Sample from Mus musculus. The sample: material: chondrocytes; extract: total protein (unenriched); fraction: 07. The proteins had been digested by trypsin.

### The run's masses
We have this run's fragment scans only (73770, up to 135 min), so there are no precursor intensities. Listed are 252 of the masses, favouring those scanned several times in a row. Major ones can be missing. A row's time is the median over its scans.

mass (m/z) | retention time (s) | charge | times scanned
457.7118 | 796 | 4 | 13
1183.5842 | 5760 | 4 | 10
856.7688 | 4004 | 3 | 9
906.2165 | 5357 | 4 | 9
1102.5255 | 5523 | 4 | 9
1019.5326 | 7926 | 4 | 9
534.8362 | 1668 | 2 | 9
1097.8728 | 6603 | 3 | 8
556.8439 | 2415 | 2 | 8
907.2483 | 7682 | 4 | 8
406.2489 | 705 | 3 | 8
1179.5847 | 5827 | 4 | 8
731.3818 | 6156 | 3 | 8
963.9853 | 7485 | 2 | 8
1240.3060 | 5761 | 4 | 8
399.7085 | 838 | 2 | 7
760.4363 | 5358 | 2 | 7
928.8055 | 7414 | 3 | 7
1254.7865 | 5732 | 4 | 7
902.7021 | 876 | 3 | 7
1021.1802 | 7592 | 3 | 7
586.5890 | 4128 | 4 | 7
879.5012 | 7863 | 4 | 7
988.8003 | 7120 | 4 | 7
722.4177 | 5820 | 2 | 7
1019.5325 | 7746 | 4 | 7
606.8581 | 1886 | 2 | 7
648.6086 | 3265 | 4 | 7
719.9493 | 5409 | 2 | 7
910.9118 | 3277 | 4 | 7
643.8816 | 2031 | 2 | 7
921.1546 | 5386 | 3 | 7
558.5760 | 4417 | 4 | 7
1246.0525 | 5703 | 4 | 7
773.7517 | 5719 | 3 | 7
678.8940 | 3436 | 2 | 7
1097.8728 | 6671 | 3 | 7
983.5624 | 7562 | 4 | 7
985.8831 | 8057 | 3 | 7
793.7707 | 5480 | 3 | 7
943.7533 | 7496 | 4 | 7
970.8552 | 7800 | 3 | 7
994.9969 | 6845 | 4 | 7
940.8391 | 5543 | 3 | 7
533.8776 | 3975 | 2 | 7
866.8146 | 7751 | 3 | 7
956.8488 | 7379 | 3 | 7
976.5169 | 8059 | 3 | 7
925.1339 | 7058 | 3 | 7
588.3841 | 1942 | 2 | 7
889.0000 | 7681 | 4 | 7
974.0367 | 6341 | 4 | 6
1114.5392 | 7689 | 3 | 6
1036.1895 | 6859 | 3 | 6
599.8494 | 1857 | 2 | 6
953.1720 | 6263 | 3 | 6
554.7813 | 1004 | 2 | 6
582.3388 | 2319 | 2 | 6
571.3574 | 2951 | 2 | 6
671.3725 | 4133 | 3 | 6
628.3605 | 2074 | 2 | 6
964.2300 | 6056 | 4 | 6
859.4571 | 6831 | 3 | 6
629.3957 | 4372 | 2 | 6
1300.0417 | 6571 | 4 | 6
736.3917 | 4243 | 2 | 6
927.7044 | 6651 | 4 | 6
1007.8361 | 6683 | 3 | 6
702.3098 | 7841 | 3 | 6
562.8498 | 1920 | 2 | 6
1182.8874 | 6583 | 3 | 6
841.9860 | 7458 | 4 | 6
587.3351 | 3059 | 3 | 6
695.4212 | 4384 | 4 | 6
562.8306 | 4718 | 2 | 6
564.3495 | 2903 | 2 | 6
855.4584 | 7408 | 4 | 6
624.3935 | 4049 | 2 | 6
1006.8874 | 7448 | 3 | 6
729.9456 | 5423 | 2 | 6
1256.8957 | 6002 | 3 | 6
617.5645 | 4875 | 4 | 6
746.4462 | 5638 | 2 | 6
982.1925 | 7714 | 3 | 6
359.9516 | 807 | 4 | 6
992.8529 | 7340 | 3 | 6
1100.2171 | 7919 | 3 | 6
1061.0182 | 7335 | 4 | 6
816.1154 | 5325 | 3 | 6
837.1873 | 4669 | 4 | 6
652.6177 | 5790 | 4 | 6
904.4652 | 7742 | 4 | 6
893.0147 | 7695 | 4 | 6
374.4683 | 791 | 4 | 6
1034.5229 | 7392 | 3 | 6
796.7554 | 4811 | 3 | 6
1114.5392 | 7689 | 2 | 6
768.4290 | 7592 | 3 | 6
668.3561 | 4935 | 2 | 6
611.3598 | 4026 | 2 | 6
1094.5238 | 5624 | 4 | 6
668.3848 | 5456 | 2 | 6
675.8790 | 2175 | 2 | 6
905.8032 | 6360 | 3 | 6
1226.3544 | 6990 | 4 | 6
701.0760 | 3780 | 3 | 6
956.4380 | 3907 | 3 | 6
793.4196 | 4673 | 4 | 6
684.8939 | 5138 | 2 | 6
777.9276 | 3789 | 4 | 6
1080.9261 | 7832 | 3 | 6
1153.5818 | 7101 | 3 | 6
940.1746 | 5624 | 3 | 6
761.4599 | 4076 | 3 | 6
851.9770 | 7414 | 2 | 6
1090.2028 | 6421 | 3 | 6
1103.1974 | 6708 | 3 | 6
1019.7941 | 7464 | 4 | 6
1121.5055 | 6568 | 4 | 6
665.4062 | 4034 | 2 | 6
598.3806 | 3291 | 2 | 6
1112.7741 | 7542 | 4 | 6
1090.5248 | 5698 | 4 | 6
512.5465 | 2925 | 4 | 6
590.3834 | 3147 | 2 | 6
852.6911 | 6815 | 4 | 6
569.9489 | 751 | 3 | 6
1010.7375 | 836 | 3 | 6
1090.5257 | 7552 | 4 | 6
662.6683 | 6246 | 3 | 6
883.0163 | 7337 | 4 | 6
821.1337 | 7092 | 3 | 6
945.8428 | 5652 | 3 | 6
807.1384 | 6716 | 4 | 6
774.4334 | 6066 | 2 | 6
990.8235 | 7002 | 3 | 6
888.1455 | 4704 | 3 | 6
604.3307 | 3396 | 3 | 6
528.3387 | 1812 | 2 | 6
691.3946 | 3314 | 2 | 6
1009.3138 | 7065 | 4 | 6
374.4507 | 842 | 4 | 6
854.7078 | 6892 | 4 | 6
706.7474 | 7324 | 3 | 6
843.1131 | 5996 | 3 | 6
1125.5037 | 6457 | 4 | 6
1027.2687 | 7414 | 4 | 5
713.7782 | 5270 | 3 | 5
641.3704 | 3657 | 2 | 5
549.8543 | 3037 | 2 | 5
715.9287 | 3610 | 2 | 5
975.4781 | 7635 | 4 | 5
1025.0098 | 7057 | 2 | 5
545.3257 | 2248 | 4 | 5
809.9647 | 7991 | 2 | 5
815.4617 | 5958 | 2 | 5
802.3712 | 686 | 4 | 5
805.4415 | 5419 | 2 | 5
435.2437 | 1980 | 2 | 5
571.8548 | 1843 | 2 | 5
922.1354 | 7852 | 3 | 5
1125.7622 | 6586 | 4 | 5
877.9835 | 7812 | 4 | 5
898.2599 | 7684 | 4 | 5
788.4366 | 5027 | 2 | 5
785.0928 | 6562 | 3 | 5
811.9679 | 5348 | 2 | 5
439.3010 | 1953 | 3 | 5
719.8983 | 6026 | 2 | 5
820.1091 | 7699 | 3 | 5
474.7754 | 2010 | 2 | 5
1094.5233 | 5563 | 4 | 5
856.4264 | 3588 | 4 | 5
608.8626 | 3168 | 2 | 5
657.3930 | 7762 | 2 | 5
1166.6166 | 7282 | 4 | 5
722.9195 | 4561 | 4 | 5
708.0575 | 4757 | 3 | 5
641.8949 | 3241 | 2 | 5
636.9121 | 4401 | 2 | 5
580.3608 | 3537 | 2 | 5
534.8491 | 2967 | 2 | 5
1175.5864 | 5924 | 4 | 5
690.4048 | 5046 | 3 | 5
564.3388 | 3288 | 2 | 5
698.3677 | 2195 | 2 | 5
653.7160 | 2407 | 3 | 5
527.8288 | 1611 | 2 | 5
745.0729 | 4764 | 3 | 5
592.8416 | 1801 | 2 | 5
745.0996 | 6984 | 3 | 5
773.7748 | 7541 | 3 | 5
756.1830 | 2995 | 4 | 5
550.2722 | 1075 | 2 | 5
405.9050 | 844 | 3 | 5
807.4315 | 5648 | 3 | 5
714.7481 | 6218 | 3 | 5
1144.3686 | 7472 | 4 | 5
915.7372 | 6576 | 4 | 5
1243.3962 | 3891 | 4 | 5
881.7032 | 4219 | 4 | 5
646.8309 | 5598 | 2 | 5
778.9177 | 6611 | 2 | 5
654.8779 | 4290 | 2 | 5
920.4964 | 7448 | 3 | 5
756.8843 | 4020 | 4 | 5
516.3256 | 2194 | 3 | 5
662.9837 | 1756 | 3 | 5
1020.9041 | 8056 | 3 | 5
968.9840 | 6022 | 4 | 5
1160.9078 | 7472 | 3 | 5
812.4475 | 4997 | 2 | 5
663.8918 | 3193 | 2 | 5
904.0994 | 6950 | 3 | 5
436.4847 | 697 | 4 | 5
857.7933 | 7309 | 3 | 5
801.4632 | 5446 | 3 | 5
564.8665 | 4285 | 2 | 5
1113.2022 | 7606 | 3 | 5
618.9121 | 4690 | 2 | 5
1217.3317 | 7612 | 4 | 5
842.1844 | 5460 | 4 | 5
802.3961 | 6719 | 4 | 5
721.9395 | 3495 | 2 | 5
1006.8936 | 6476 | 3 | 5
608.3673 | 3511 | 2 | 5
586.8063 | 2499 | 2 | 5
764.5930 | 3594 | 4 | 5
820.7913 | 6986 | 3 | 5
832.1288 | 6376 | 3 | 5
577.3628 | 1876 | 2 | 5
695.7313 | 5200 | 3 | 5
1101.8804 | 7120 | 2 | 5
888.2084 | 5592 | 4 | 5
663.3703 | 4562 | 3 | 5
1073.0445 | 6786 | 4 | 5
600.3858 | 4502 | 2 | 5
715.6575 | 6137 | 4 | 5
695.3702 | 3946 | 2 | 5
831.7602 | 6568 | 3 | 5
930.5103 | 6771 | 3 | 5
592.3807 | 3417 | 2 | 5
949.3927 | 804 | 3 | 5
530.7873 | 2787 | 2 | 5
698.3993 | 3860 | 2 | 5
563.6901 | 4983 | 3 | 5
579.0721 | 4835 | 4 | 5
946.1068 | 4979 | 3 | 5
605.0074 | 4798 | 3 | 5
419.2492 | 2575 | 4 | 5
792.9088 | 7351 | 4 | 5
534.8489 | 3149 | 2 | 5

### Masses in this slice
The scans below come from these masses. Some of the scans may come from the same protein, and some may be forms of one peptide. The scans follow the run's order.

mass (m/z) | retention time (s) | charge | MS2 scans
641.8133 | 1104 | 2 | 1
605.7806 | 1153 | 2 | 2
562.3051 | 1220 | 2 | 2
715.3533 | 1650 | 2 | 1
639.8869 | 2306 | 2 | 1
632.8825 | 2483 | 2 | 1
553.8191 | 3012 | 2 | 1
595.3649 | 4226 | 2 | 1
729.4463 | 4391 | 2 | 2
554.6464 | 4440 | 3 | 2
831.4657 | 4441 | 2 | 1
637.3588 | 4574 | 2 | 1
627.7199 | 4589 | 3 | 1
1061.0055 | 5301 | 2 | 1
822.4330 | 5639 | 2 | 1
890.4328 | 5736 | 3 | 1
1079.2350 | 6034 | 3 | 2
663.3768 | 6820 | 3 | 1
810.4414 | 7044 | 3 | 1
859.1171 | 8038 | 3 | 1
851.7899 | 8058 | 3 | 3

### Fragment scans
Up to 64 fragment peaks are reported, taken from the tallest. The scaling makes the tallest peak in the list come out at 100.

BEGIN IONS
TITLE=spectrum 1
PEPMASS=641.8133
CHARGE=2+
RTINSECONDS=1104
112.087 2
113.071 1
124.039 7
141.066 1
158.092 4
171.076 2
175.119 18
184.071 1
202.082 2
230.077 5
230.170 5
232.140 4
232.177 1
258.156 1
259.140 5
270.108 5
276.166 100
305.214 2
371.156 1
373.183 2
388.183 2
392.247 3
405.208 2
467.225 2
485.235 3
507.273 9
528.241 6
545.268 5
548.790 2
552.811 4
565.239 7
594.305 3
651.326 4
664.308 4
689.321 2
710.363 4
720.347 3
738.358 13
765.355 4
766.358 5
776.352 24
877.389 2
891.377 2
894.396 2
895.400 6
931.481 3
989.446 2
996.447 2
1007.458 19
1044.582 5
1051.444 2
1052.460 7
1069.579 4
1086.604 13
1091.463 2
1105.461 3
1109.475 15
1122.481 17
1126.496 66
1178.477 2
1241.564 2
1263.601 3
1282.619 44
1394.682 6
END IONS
Possible identities:
* (tmtpro)-SDSGSPGDTR: very high
Source protein: Rho GTPase-activating protein 21 (Arhgap21, Q6DFV3)
Peak annotations: 112.087 is imm R-NH3; 158.092 is y1-NH3; 175.119 is y1; 258.156 is y2-H2O; 259.140 is y2-NH3; 270.108 is int. PGD; 276.166 is y2; 305.214 is cleaved tag; 371.156 is int. PGDT; 373.183 is y3-H2O; 392.247 is b1; 507.273 is b2; 528.241 is y5-NH3; 545.268 is y5; 594.305 is b3; 651.326 is b4; 689.321 is y7; 710.363 is a5; 720.347 is b5-H2O; 738.358 is b5; 776.352 is y8; 891.377 is y9; 989.446 is b8-H2O; 1007.458 is b8; 1282.619 is precursor

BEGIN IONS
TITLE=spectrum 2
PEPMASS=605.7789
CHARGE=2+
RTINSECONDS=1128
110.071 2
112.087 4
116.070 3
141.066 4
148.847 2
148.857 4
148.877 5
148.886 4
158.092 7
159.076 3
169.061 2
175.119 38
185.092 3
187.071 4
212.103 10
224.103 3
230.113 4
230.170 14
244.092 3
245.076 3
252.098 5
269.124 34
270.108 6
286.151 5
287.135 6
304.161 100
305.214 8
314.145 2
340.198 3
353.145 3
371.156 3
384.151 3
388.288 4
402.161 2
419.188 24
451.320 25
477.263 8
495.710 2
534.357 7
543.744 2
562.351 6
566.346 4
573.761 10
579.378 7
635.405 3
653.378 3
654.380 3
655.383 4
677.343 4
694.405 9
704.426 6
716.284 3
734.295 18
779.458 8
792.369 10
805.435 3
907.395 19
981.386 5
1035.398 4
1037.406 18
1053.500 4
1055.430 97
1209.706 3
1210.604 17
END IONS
Possible identities:
* (tmtpro)-GDEADDER: very high
Source protein: Rho GTPase-activating protein 21 (Arhgap21, Q6DFV3) (or a close relative)
Peak annotations: 112.087 is imm R-NH3; 158.092 is y1-NH3; 175.119 is y1; 286.151 is y2-H2O; 287.135 is y2-NH3; 304.161 is y2; 305.214 is cleaved tag; 402.161 is y3-NH3; 419.188 is y3; 477.263 is b2; 677.343 is b4; 716.284 is y6-H2O; 734.295 is y6; 792.369 is b5; 907.395 is b6

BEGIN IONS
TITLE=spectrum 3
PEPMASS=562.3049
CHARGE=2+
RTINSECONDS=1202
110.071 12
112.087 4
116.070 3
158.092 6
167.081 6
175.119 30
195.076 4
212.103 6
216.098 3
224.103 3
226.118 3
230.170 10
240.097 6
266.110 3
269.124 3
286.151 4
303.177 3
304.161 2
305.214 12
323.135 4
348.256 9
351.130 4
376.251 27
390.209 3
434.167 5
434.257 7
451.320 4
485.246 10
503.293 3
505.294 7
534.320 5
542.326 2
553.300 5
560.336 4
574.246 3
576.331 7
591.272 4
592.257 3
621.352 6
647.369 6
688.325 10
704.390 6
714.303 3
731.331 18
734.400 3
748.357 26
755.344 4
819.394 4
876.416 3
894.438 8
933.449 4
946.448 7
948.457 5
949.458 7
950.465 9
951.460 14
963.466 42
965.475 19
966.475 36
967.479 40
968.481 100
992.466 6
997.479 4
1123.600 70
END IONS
Possible identities:
* (tmtpro)-APSSSSQR: very high
Source protein: 116 kDa U5 small nuclear ribonucleoprotein component (Eftud2, O08810)
Peak annotations: 112.087 is imm R-NH3; 158.092 is y1-NH3; 175.119 is y1; 286.151 is y2-NH3; 303.177 is y2; 305.214 is cleaved tag; 348.256 is a1; 376.251 is b1; 390.209 is y3; 542.326 is b3-H2O; 553.300 is precursor-H2O^2+; 560.336 is b3; 574.246 is int. PSSSSQ; 647.369 is b4; 731.331 is y7-NH3; 734.400 is b5; 748.357 is y7; 1123.600 is precursor

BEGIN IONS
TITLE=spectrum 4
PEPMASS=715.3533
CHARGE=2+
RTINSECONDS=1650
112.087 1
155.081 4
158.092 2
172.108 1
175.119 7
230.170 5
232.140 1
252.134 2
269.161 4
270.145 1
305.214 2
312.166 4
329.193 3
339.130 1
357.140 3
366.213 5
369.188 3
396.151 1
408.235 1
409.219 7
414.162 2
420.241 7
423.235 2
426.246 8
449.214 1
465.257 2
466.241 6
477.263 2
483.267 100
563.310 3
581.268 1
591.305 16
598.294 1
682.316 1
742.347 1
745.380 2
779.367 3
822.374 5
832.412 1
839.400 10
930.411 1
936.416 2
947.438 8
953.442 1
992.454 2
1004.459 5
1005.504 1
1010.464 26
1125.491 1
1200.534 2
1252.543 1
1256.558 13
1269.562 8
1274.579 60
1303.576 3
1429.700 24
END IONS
Possible identities:
* (tmtpro)-DGNPGSDGPPGR: very high
Source protein: Collagen alpha-2(I) chain (Col1a2, Q01149)
Peak annotations: 112.087 is imm R-NH3; 155.081 is int. PG; 158.092 is y1-NH3; 175.119 is y1; 232.140 is y2; 252.134 is int. GPP; 305.214 is cleaved tag; 312.166 is y3-NH3; 329.193 is y3; 357.140 is int. PGSD; 408.235 is y4-H2O; 409.219 is y4-NH3; 414.162 is int. PGSDG; 420.241 is b1; 426.246 is y4; 466.241 is y5-NH3; 477.263 is b2; 483.267 is y5; 563.310 is a3; 581.268 is y6-NH3; 591.305 is b3; 598.294 is y6; 742.347 is y8; 745.380 is b5; 822.374 is y9-NH3; 832.412 is b6; 839.400 is y9; 930.411 is b7-NH3; 936.416 is y10-NH3; 947.438 is b7; 953.442 is y10; 992.454 is y11-H2O; 1004.459 is b8; 1010.464 is y11; 1429.700 is precursor

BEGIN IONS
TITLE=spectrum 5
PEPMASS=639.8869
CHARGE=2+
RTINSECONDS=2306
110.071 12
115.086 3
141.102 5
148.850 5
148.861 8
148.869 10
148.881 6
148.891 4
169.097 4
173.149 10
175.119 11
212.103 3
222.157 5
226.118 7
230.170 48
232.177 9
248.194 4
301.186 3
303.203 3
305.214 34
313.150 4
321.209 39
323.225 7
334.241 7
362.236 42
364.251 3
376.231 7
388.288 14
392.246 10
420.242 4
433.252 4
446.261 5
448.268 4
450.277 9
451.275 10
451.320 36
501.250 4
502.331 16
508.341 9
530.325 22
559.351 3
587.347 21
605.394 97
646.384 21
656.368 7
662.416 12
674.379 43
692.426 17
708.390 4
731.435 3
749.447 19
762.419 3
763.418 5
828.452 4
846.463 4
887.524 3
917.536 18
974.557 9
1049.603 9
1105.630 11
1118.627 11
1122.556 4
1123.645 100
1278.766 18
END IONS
Possible identities:
* (tmtpro)-GPAGSPGK(tmtpro): very high
Source protein: Collagen alpha-2(I) chain (Col1a2, Q01149)
Peak annotations: 141.102 is int. PA-CO; 169.097 is int. PA; 226.118 is int. PAG; 305.214 is cleaved tag; 313.150 is int. PAGS; 334.241 is a1; 362.236 is b1; 451.320 is y1; 502.331 is a3; 508.341 is y2; 530.325 is b3; 559.351 is a4; 587.347 is b4; 605.394 is y3; 646.384 is a5; 656.368 is b5-H2O; 674.379 is b5; 692.426 is y4; 731.435 is y5-H2O; 749.447 is y5; 828.452 is b7; 917.536 is y7; 1278.766 is precursor

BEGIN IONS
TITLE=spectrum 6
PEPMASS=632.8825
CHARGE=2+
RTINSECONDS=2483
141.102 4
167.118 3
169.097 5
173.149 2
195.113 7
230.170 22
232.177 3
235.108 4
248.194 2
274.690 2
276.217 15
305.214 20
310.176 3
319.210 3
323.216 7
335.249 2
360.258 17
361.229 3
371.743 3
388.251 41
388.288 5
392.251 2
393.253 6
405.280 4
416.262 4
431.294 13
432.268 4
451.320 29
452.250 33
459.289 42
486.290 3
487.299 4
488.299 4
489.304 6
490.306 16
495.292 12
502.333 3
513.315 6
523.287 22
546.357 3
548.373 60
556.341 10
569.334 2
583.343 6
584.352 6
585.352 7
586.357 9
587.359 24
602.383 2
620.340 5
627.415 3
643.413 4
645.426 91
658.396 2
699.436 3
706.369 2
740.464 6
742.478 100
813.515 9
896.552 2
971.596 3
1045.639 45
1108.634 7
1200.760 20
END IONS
Possible identities: not identified

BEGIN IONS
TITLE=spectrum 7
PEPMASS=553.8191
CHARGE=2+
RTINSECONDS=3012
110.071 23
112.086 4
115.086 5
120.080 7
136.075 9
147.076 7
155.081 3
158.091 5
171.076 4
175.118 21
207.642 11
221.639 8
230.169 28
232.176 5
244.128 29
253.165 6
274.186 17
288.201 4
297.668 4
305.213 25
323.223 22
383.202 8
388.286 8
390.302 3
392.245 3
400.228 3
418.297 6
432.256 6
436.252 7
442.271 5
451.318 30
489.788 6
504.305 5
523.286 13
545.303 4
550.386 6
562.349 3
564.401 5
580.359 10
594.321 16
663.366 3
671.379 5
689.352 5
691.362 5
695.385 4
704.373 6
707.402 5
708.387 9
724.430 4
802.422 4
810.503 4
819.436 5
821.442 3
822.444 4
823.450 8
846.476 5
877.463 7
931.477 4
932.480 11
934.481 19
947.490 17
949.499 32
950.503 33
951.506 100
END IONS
Possible identities: no confident match

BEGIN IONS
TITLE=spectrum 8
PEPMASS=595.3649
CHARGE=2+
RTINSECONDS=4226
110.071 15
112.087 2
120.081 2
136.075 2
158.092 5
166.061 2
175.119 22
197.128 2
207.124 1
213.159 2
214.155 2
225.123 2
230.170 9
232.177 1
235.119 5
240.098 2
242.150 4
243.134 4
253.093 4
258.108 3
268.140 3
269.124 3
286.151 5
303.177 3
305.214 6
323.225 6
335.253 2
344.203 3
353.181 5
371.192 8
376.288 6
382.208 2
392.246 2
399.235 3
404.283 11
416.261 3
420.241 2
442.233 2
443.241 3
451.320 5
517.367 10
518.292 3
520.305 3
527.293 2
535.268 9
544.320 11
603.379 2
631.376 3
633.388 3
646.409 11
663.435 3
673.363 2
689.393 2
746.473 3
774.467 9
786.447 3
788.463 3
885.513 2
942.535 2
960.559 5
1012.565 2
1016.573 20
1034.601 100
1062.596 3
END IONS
Possible identities:
* (tmtpro)-VLEQLQR: very high
Source protein: Ubiquitin-like protein 4A (Ubl4a, P21126)
Peak annotations: 112.087 is imm R-NH3; 158.092 is y1-NH3; 175.119 is y1; 286.151 is y2-NH3; 303.177 is y2; 305.214 is cleaved tag; 353.181 is int. LEQ-H2O; 371.192 is int. LEQ; 376.288 is a1; 399.235 is y3-NH3; 404.283 is b1; 416.261 is y3; 517.367 is b2; 527.293 is y4-NH3; 544.320 is y4; 646.409 is b3; 673.363 is y5; 746.473 is a4; 774.467 is b4; 786.447 is y6
Apparently also in the isolation window: (tmtpro)-SQIHDIVLVGGSTR (3+, m/z 596.01): 520.305 is b2; 633.388 is b3; 689.393 is y7; 788.463 is y8; 1016.573 is y10

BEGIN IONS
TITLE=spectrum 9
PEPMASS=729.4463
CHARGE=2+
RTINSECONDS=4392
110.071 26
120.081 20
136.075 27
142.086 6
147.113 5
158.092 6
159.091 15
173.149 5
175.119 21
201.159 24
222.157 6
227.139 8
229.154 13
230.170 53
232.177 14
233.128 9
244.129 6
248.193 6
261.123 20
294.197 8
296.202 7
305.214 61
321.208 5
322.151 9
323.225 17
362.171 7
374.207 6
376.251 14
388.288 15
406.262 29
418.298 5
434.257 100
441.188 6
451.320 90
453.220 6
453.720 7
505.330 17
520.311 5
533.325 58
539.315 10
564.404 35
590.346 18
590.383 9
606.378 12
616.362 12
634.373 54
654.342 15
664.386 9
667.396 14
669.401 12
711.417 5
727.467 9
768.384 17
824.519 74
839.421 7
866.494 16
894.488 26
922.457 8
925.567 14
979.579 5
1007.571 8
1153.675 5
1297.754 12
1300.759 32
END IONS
Possible identities:
* (tmtpro)-EVTPYIK(tmtpro): very high
Source protein: Beta-2-syntrophin (Sntb2, Q61235)
Peak annotations: 136.075 is imm Y; 233.128 is int. PY-CO; 261.123 is int. PY; 305.214 is cleaved tag; 362.171 is int. TPY; 374.207 is int. PYI; 406.262 is a1; 434.257 is b1; 451.320 is y1; 505.330 is a2; 533.325 is b2; 564.404 is y2; 606.378 is a3; 616.362 is b3-H2O; 634.373 is b3; 727.467 is y3; 824.519 is y4; 866.494 is a5; 894.488 is b5; 925.567 is y5; 979.579 is a6; 1007.571 is b6

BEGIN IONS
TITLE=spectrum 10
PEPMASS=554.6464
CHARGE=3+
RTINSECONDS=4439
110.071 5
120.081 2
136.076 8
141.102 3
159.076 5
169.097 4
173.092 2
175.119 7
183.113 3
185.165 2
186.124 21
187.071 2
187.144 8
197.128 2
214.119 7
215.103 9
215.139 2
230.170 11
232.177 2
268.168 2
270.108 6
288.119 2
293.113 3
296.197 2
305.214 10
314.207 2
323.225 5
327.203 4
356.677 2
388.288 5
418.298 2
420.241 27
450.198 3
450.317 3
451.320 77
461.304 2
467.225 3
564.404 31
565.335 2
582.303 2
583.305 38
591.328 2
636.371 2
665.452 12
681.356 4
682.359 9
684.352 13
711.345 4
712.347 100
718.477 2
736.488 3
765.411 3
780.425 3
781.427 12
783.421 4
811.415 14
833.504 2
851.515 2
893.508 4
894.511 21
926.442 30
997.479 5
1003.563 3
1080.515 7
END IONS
Possible identities:
* (tmtpro)-DYEVDATLK(tmtpro): very high
Source protein: Collagen alpha-2(I) chain (Col1a2, Q01149)
Peak annotations: 136.076 is imm Y; 159.076 is int. DA-CO; 173.092 is int. AT; 187.071 is int. DA; 187.144 is int. TL-CO; 197.128 is int. TL-H2O; 215.103 is int. VD; 215.139 is int. TL; 270.108 is int. DAT-H2O; 288.119 is int. DAT; 293.113 is int. YE; 305.214 is cleaved tag; 420.241 is b1; 451.320 is y1; 564.404 is y2; 583.305 is b2; 665.452 is y3; 684.352 is a3; 712.347 is b3; 718.477 is y4-H2O; 736.488 is y4; 783.421 is a4; 811.415 is b4; 833.504 is y5-H2O; 851.515 is y5; 926.442 is b5; 997.479 is b6; 1080.515 is b7-H2O

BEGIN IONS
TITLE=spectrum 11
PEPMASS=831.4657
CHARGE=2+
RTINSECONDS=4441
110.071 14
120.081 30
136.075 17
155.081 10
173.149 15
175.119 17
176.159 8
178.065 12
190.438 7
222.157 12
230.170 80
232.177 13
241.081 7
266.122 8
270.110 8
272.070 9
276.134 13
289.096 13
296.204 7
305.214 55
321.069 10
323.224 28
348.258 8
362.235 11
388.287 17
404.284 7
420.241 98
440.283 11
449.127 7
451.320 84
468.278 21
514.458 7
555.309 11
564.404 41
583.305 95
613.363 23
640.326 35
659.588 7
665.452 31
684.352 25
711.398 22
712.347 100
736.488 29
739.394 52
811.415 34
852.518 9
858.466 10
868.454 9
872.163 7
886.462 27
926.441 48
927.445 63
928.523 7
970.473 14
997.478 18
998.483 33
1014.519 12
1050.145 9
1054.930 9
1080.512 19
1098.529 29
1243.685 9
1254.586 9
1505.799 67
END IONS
The same neutral mass as scan 10, in a different charge state and at about the same time. Recurring here: scan 10's b3, b4, b5, b6, y1, y2, y3 and y4.
Possible identities:
* (tmtpro)-DYEVDATLK(tmtpro): very high
Source protein: Collagen alpha-2(I) chain (Col1a2, Q01149)
Peak annotations: 136.075 is imm Y; 305.214 is cleaved tag; 420.241 is b1; 451.320 is y1; 555.309 is a2; 564.404 is y2; 583.305 is b2; 665.452 is y3; 684.352 is a3; 712.347 is b3; 736.488 is y4; 811.415 is b4; 926.441 is b5; 997.478 is b6; 1080.512 is b7-H2O; 1098.529 is b7

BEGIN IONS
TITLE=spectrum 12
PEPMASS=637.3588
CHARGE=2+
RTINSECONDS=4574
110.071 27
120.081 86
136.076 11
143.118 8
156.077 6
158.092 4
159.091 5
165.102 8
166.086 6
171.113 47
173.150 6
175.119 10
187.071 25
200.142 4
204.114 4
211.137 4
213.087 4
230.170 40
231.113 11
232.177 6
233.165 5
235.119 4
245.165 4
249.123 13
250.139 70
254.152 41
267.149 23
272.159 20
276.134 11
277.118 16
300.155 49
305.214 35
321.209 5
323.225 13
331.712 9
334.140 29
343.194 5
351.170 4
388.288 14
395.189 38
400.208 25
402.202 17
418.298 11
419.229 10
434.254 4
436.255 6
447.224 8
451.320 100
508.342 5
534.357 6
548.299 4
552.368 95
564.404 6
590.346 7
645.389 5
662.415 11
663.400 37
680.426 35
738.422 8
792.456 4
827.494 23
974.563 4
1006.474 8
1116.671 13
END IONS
Possible identities:
* LGEFFQTK(tmtpro): very high
Source protein: 116 kDa U5 small nuclear ribonucleoprotein component (Eftud2, O08810)
Peak annotations: 120.081 is imm F; 143.118 is a2; 171.113 is b2; 187.071 is int. GE; 249.123 is int. EF-CO; 272.159 is a3; 276.134 is int. FQ; 277.118 is int. EF; 300.155 is b3; 305.214 is cleaved tag; 334.140 is int. GEF; 419.229 is a4; 447.224 is b4; 451.320 is y1; 534.357 is y2-H2O; 552.368 is y2; 662.415 is y3-H2O; 663.400 is y3-NH3; 680.426 is y3; 827.494 is y4; 974.563 is y5

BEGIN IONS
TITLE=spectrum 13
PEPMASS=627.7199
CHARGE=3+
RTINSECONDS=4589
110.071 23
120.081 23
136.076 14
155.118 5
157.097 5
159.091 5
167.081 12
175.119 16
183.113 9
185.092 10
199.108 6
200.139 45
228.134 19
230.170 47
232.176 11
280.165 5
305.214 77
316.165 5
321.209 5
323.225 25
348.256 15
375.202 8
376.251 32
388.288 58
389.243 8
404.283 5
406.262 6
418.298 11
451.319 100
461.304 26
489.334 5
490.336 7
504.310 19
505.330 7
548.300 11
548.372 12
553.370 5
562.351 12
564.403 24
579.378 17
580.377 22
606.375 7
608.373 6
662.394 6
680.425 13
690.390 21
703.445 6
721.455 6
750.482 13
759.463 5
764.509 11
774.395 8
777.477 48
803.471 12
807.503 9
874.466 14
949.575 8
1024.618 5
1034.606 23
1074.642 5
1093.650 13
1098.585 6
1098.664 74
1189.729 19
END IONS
Possible identities:
* NLFK(tmtpro)PSLPTQK(tmtpro): very high
Source protein: GDH/6PGL endoplasmic bifunctional protein (H6pd, Q8CFX1)
Peak annotations: 120.081 is imm F; 200.139 is a2; 228.134 is b2; 305.214 is cleaved tag; 375.202 is b3; 389.243 is y4^2+; 451.319 is y1; 562.351 is y2-NH3; 579.378 is y2; 680.425 is y3; 759.463 is y4-H2O; 777.477 is y4; 807.503 is b4; 1074.642 is y7

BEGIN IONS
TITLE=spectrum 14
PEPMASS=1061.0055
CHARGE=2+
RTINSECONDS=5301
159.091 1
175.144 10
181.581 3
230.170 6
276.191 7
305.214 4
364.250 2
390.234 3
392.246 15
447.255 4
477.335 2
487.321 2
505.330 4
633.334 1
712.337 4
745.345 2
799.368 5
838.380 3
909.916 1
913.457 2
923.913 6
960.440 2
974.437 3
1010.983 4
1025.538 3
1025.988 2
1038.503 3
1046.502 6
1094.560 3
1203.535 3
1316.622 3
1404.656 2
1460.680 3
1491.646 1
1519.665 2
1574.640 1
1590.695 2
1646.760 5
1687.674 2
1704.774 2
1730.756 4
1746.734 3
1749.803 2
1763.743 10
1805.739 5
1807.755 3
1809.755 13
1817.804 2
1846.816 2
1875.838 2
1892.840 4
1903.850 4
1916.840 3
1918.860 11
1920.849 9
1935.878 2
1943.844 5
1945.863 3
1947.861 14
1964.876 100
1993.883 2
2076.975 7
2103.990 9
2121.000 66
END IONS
Possible identities: no peptide assigned

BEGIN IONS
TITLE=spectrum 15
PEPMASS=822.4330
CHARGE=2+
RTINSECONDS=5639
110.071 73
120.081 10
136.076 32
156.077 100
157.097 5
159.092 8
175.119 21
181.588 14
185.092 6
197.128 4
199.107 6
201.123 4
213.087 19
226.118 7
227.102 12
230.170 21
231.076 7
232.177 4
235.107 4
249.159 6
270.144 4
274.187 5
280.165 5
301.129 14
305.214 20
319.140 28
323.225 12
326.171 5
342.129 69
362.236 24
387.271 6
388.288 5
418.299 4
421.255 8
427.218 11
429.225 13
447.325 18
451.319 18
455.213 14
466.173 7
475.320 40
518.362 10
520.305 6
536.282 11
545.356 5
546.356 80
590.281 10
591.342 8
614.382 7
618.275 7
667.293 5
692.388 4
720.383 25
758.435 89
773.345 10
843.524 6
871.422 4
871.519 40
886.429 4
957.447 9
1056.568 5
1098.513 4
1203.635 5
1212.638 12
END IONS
Possible identities:
* (tmtpro)-GLAPDLPEDLYH: very high
Source protein: Small ribosomal subunit protein uS15 (Rps13, P62301)
Peak annotations: 110.071 is imm H; 136.076 is imm Y; 156.077 is y1; 185.092 is int. PD-CO; 199.107 is int. PE-CO; 213.087 is int. PD; 227.102 is int. PE; 301.129 is y2-H2O; 305.214 is cleaved tag; 319.140 is y2; 326.171 is int. PDL; 342.129 is int. PED; 362.236 is b1; 447.325 is a2; 455.213 is int. DLPE; 475.320 is b2; 518.362 is a3; 546.356 is b3; 618.275 is int. PEDLY; 667.293 is int. PDLPED; 758.435 is b5; 773.345 is y6; 843.524 is a6; 871.519 is b6; 886.429 is y7; 1098.513 is y9; 1212.638 is b9

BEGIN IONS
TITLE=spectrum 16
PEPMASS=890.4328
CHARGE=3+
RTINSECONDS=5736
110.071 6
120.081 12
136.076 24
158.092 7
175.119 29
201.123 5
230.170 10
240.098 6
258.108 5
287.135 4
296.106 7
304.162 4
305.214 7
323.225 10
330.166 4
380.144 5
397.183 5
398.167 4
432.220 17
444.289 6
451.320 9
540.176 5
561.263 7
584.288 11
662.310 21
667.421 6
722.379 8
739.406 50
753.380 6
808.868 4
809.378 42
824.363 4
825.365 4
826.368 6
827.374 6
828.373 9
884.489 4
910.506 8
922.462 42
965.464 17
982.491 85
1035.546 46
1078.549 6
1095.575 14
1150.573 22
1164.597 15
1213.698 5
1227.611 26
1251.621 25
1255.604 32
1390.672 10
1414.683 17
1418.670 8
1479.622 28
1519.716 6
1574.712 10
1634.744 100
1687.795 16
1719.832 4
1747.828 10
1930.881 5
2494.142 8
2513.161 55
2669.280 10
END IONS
Possible identities:
* (tmtpro)-RYDQDLC(cam)YTDILFTEQER: very high
Source protein: 116 kDa U5 small nuclear ribonucleoprotein component (Eftud2, O08810)
Peak annotations: 120.081 is imm F; 136.076 is imm Y; 158.092 is y1-NH3; 175.119 is y1; 240.098 is int. EQ-H2O; 258.108 is int. EQ; 287.135 is y2-NH3; 304.162 is y2; 305.214 is cleaved tag; 330.166 is int. TDI; 380.144 is int. YTD; 432.220 is y3; 540.176 is int. C(cam)YTD; 561.263 is y4; 662.310 is y5; 722.379 is b3-NH3; 739.406 is b3; 808.868 is b10-H2O^2+; 809.378 is y6; 922.462 is y7; 965.464 is b5-NH3; 982.491 is b5; 1035.546 is y8; 1078.549 is b6-NH3; 1095.575 is b6; 1150.573 is y9; 1227.611 is a7; 1251.621 is y10; 1255.604 is b7; 1390.672 is a8; 1414.683 is y11; 1418.670 is b8; 1519.716 is b9; 1574.712 is y12; 1634.744 is b10; 1687.795 is y13; 1719.832 is a11; 1747.828 is b11; 1930.881 is y15; 2669.280 is precursor

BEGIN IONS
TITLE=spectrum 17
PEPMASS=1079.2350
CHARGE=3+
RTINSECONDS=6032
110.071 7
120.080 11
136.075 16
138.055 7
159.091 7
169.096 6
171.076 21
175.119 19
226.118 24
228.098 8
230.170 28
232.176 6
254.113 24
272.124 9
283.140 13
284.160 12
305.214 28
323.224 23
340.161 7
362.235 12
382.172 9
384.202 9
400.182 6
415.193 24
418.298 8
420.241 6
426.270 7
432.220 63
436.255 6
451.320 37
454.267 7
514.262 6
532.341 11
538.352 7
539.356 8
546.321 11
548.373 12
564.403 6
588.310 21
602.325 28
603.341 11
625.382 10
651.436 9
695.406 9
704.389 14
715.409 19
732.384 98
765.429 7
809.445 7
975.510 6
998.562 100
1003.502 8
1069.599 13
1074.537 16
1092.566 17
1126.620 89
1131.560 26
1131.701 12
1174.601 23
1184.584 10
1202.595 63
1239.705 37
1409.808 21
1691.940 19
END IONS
Possible identities:
* (tmtpro)-GPSGEP(ox)GTAGAP(ox)GTAGPQGLLGAP(ox)GILGLP(ox)GSR: moderate
Source protein: Collagen alpha-2(I) chain (Col1a2, Q01149), if the peptide is right
Peak annotations: 171.076 is int. P(ox)G; 175.119 is y1; 226.118 is int. PQ; 254.113 is int. P(ox)GT-H2O; 272.124 is int. P(ox)GT; 283.140 is int. GPQ; 284.160 is int. P(ox)GI; 305.214 is cleaved tag; 340.161 is int. GPQG; 362.235 is b1; 400.182 is int. P(ox)GTAG; 415.193 is y4-NH3; 432.220 is y4; 454.267 is int. P(ox)GILG; 546.321 is b3; 602.325 is y6; 603.341 is b4; 704.389 is a5; 715.409 is y7; 732.384 is b5; 809.445 is y17-NH3^2+; 975.510 is a8; 998.562 is y10; 1003.502 is b8; 1069.599 is y11; 1074.537 is b9; 1126.620 is y12; 1131.560 is b10; 1174.601 is a11; 1184.584 is b11-H2O; 1202.595 is b11; 1239.705 is y13; 1409.808 is y15; 1691.940 is y18

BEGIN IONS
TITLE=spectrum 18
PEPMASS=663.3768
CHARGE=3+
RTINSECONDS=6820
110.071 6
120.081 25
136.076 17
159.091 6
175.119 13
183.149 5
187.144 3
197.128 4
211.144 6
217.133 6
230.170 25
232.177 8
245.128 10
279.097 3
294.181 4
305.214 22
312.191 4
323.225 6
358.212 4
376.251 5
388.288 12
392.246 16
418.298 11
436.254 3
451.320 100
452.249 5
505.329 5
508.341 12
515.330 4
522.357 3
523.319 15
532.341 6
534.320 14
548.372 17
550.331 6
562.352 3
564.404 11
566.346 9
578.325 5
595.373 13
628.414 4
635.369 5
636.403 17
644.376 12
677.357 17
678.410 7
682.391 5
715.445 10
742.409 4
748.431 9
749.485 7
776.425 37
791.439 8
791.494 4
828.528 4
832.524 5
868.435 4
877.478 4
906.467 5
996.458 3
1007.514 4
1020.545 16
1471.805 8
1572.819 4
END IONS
Possible identities:
* (tmtpro)-WEGVPFILM(ox)SGK(tmtpro): very high
Source protein: GDH/6PGL endoplasmic bifunctional protein (H6pd, Q8CFX1)
Peak annotations: 120.081 is imm F; 159.091 is imm W; 305.214 is cleaved tag; 358.212 is int. PFI; 451.320 is y1; 508.341 is y2; 595.373 is y3; 677.357 is b3; 678.410 is y4-CH4SO; 742.409 is y4; 748.431 is a4; 776.425 is b4; 791.494 is y5-CH4SO; 1020.545 is b6

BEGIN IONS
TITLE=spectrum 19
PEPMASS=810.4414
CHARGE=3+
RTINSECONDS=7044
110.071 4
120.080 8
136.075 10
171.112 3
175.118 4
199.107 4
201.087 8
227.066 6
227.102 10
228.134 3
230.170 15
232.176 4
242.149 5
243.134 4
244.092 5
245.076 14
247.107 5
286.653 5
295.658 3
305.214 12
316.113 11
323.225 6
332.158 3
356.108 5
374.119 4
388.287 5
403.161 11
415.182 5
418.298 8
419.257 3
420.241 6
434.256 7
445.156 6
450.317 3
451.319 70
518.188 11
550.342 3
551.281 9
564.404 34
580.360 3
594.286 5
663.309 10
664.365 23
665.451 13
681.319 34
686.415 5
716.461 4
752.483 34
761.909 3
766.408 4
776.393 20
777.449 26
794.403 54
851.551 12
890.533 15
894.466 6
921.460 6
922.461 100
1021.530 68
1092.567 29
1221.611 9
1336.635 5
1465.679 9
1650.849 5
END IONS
Possible identities:
* (tmtpro)-EC(cam)SLQVAEDELVSTLK(tmtpro): very high
Source protein: Ubiquitin-like protein 4A (Ubl4a, P21126)
Peak annotations: 171.112 is int. VA; 201.087 is int. AE; 227.066 is int. ED-H2O; 228.134 is int. QV; 242.149 is int. LQ; 243.134 is int. EL; 245.076 is int. ED; 305.214 is cleaved tag; 316.113 is int. AED; 356.108 is int. EDE-H2O; 374.119 is int. EDE; 415.182 is int. VAED; 434.256 is b1; 445.156 is int. AEDE; 451.319 is y1; 564.404 is y2; 594.286 is b2; 663.309 is b3-H2O; 665.451 is y3; 681.319 is b3; 752.483 is y4; 766.408 is a4; 776.393 is b4-H2O; 794.403 is b4; 851.551 is y5; 894.466 is a5; 922.461 is b5; 1021.530 is b6; 1092.567 is b7; 1221.611 is b8; 1336.635 is b9; 1465.679 is b10

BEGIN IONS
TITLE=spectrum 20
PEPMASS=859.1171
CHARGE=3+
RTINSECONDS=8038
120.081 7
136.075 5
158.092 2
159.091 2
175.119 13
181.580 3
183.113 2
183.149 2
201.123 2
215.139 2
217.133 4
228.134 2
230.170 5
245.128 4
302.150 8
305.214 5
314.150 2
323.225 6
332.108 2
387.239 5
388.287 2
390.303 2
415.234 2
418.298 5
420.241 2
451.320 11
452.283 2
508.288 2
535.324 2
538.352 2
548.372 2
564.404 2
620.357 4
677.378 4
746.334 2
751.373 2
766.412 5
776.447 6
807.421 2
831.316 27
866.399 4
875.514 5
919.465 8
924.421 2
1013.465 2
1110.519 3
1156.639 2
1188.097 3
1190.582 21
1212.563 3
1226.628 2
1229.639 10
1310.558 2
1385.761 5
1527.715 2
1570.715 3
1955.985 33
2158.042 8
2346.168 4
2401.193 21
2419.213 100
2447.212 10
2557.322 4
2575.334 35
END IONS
Possible identities:
* (tmtpro)-ISDGVVLFIDAAEGVMLNTER with a sodium ion in place of a proton (+21.982 Da); the site is not settled: low
Source protein: 116 kDa U5 small nuclear ribonucleoprotein component (Eftud2, O08810), if the peptide is right
Peak annotations: 120.081 is imm F; 158.092 is y1-NH3; 175.119 is y1; 305.214 is cleaved tag; 390.303 is a1; 418.298 is b1; 620.357 is b3; 677.378 is b4; 776.447 is b5; 875.514 is b6; 919.465 is y8; 1190.582 is y11; 1310.558 is y12-NH3; 1385.761 is b10; 1570.715 is y14-NH3; 1955.985 is y18; 2158.042 is y20; 2575.334 is precursor

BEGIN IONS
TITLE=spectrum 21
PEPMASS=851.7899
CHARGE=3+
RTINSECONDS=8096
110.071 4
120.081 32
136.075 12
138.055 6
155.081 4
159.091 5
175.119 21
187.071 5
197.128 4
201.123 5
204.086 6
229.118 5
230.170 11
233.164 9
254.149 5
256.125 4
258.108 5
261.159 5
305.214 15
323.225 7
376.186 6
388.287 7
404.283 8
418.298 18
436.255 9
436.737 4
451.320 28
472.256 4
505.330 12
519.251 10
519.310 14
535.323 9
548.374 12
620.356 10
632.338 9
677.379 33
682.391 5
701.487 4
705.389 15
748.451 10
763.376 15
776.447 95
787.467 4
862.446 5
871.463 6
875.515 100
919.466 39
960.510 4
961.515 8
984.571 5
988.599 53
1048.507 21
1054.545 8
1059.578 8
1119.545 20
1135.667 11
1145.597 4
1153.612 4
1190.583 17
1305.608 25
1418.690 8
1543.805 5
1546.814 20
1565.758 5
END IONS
Possible identities:
* (tmtpro)-ISDGVVLFIDAAEGVMLNTER: very high
Source protein: 116 kDa U5 small nuclear ribonucleoprotein component (Eftud2, O08810)
Peak annotations: 120.081 is imm F; 175.119 is y1; 187.071 is int. DA; 201.123 is int. ID-CO; 229.118 is int. ID; 233.164 is int. LF-CO; 258.108 is int. DAA; 261.159 is int. LF; 305.214 is cleaved tag; 376.186 is int. FID; 418.298 is b1; 505.330 is b2; 519.251 is y4; 620.356 is b3; 632.338 is y5; 677.379 is b4; 748.451 is a5; 763.376 is y6; 776.447 is b5; 862.446 is y7; 875.515 is b6; 919.466 is y8; 988.599 is b7; 1048.507 is y9; 1119.545 is y10; 1135.667 is b8; 1190.583 is y11; 1305.608 is y12; 1418.690 is y13; 1565.758 is y14

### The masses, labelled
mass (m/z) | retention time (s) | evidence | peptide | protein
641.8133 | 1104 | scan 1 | (tmtpro)-SDSGSPGDTR | Arhgap21
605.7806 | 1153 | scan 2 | (tmtpro)-GDEADDER | Arhgap21 (or a close relative)
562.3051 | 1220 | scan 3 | (tmtpro)-APSSSSQR | Eftud2
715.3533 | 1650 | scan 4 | (tmtpro)-DGNPGSDGPPGR | Col1a2
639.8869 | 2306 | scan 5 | (tmtpro)-GPAGSPGK(tmtpro) | Col1a2
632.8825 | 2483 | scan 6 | unknown | -
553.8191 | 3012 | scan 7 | unknown | -
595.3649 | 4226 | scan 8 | (tmtpro)-VLEQLQR | Ubl4a
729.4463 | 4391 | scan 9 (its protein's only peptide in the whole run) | (tmtpro)-EVTPYIK(tmtpro) | Sntb2 (rests on one peptide)
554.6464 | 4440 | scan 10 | (tmtpro)-DYEVDATLK(tmtpro) | Col1a2
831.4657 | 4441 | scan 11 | (tmtpro)-DYEVDATLK(tmtpro) | Col1a2
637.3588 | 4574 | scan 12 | LGEFFQTK(tmtpro) | Eftud2
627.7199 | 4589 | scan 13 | NLFK(tmtpro)PSLPTQK(tmtpro) | H6pd
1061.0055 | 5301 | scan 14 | unknown | -
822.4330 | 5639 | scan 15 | (tmtpro)-GLAPDLPEDLYH | Rps13
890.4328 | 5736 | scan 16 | (tmtpro)-RYDQDLC(cam)YTDILFTEQER | Eftud2
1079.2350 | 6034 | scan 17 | (tmtpro)-GPSGEP(ox)GTAGAP(ox)GTAGPQGLLGAP(ox)GILGLP(ox)GSR (uncertain) | Col1a2, if the peptide is right
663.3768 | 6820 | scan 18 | (tmtpro)-WEGVPFILM(ox)SGK(tmtpro) | H6pd
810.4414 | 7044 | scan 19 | (tmtpro)-EC(cam)SLQVAEDELVSTLK(tmtpro) | Ubl4a
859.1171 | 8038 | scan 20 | (tmtpro)-ISDGVVLFIDAAEGVMLNTER and a sodium ion in place of a proton (+21.982 Da), position not fixed by the fragments (only a guess) | Eftud2, if the peptide is right
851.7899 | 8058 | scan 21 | (tmtpro)-ISDGVVLFIDAAEGVMLNTER | Eftud2

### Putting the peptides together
- Scans 1 and 2: 2 peptides of Rho GTPase-activating protein 21 (Arhgap21, Q6DFV3). These scans cover residues 1603-1610 and 1700-1709 of its 1945 residues. 1 of the peptides could also come from a close relative.
- Scans 3, 12, 16 and 21: 4 peptides of 116 kDa U5 small nuclear ribonucleoprotein component (Eftud2, O08810). These scans cover residues 159-176, 220-240, 359-366 and 713-720 of its 971 residues. Scan 20 may belong here too.
- Scans 4, 5, 10 and 11: 3 peptides of Collagen alpha-2(I) chain (Col1a2, Q01149). These scans cover residues 139-146, 933-944 and 1138-1146 of its 1372 residues. Scan 17 may belong here too.
- Scans 8 and 19: 2 peptides of Ubiquitin-like protein 4A (Ubl4a, P21126). These scans cover residues 12-27 and 115-121 of its 157 residues.
- Scans 13 and 18: 2 peptides of GDH/6PGL endoplasmic bifunctional protein (H6pd, Q8CFX1). These scans cover residues 346-357 and 414-424 of its 789 residues.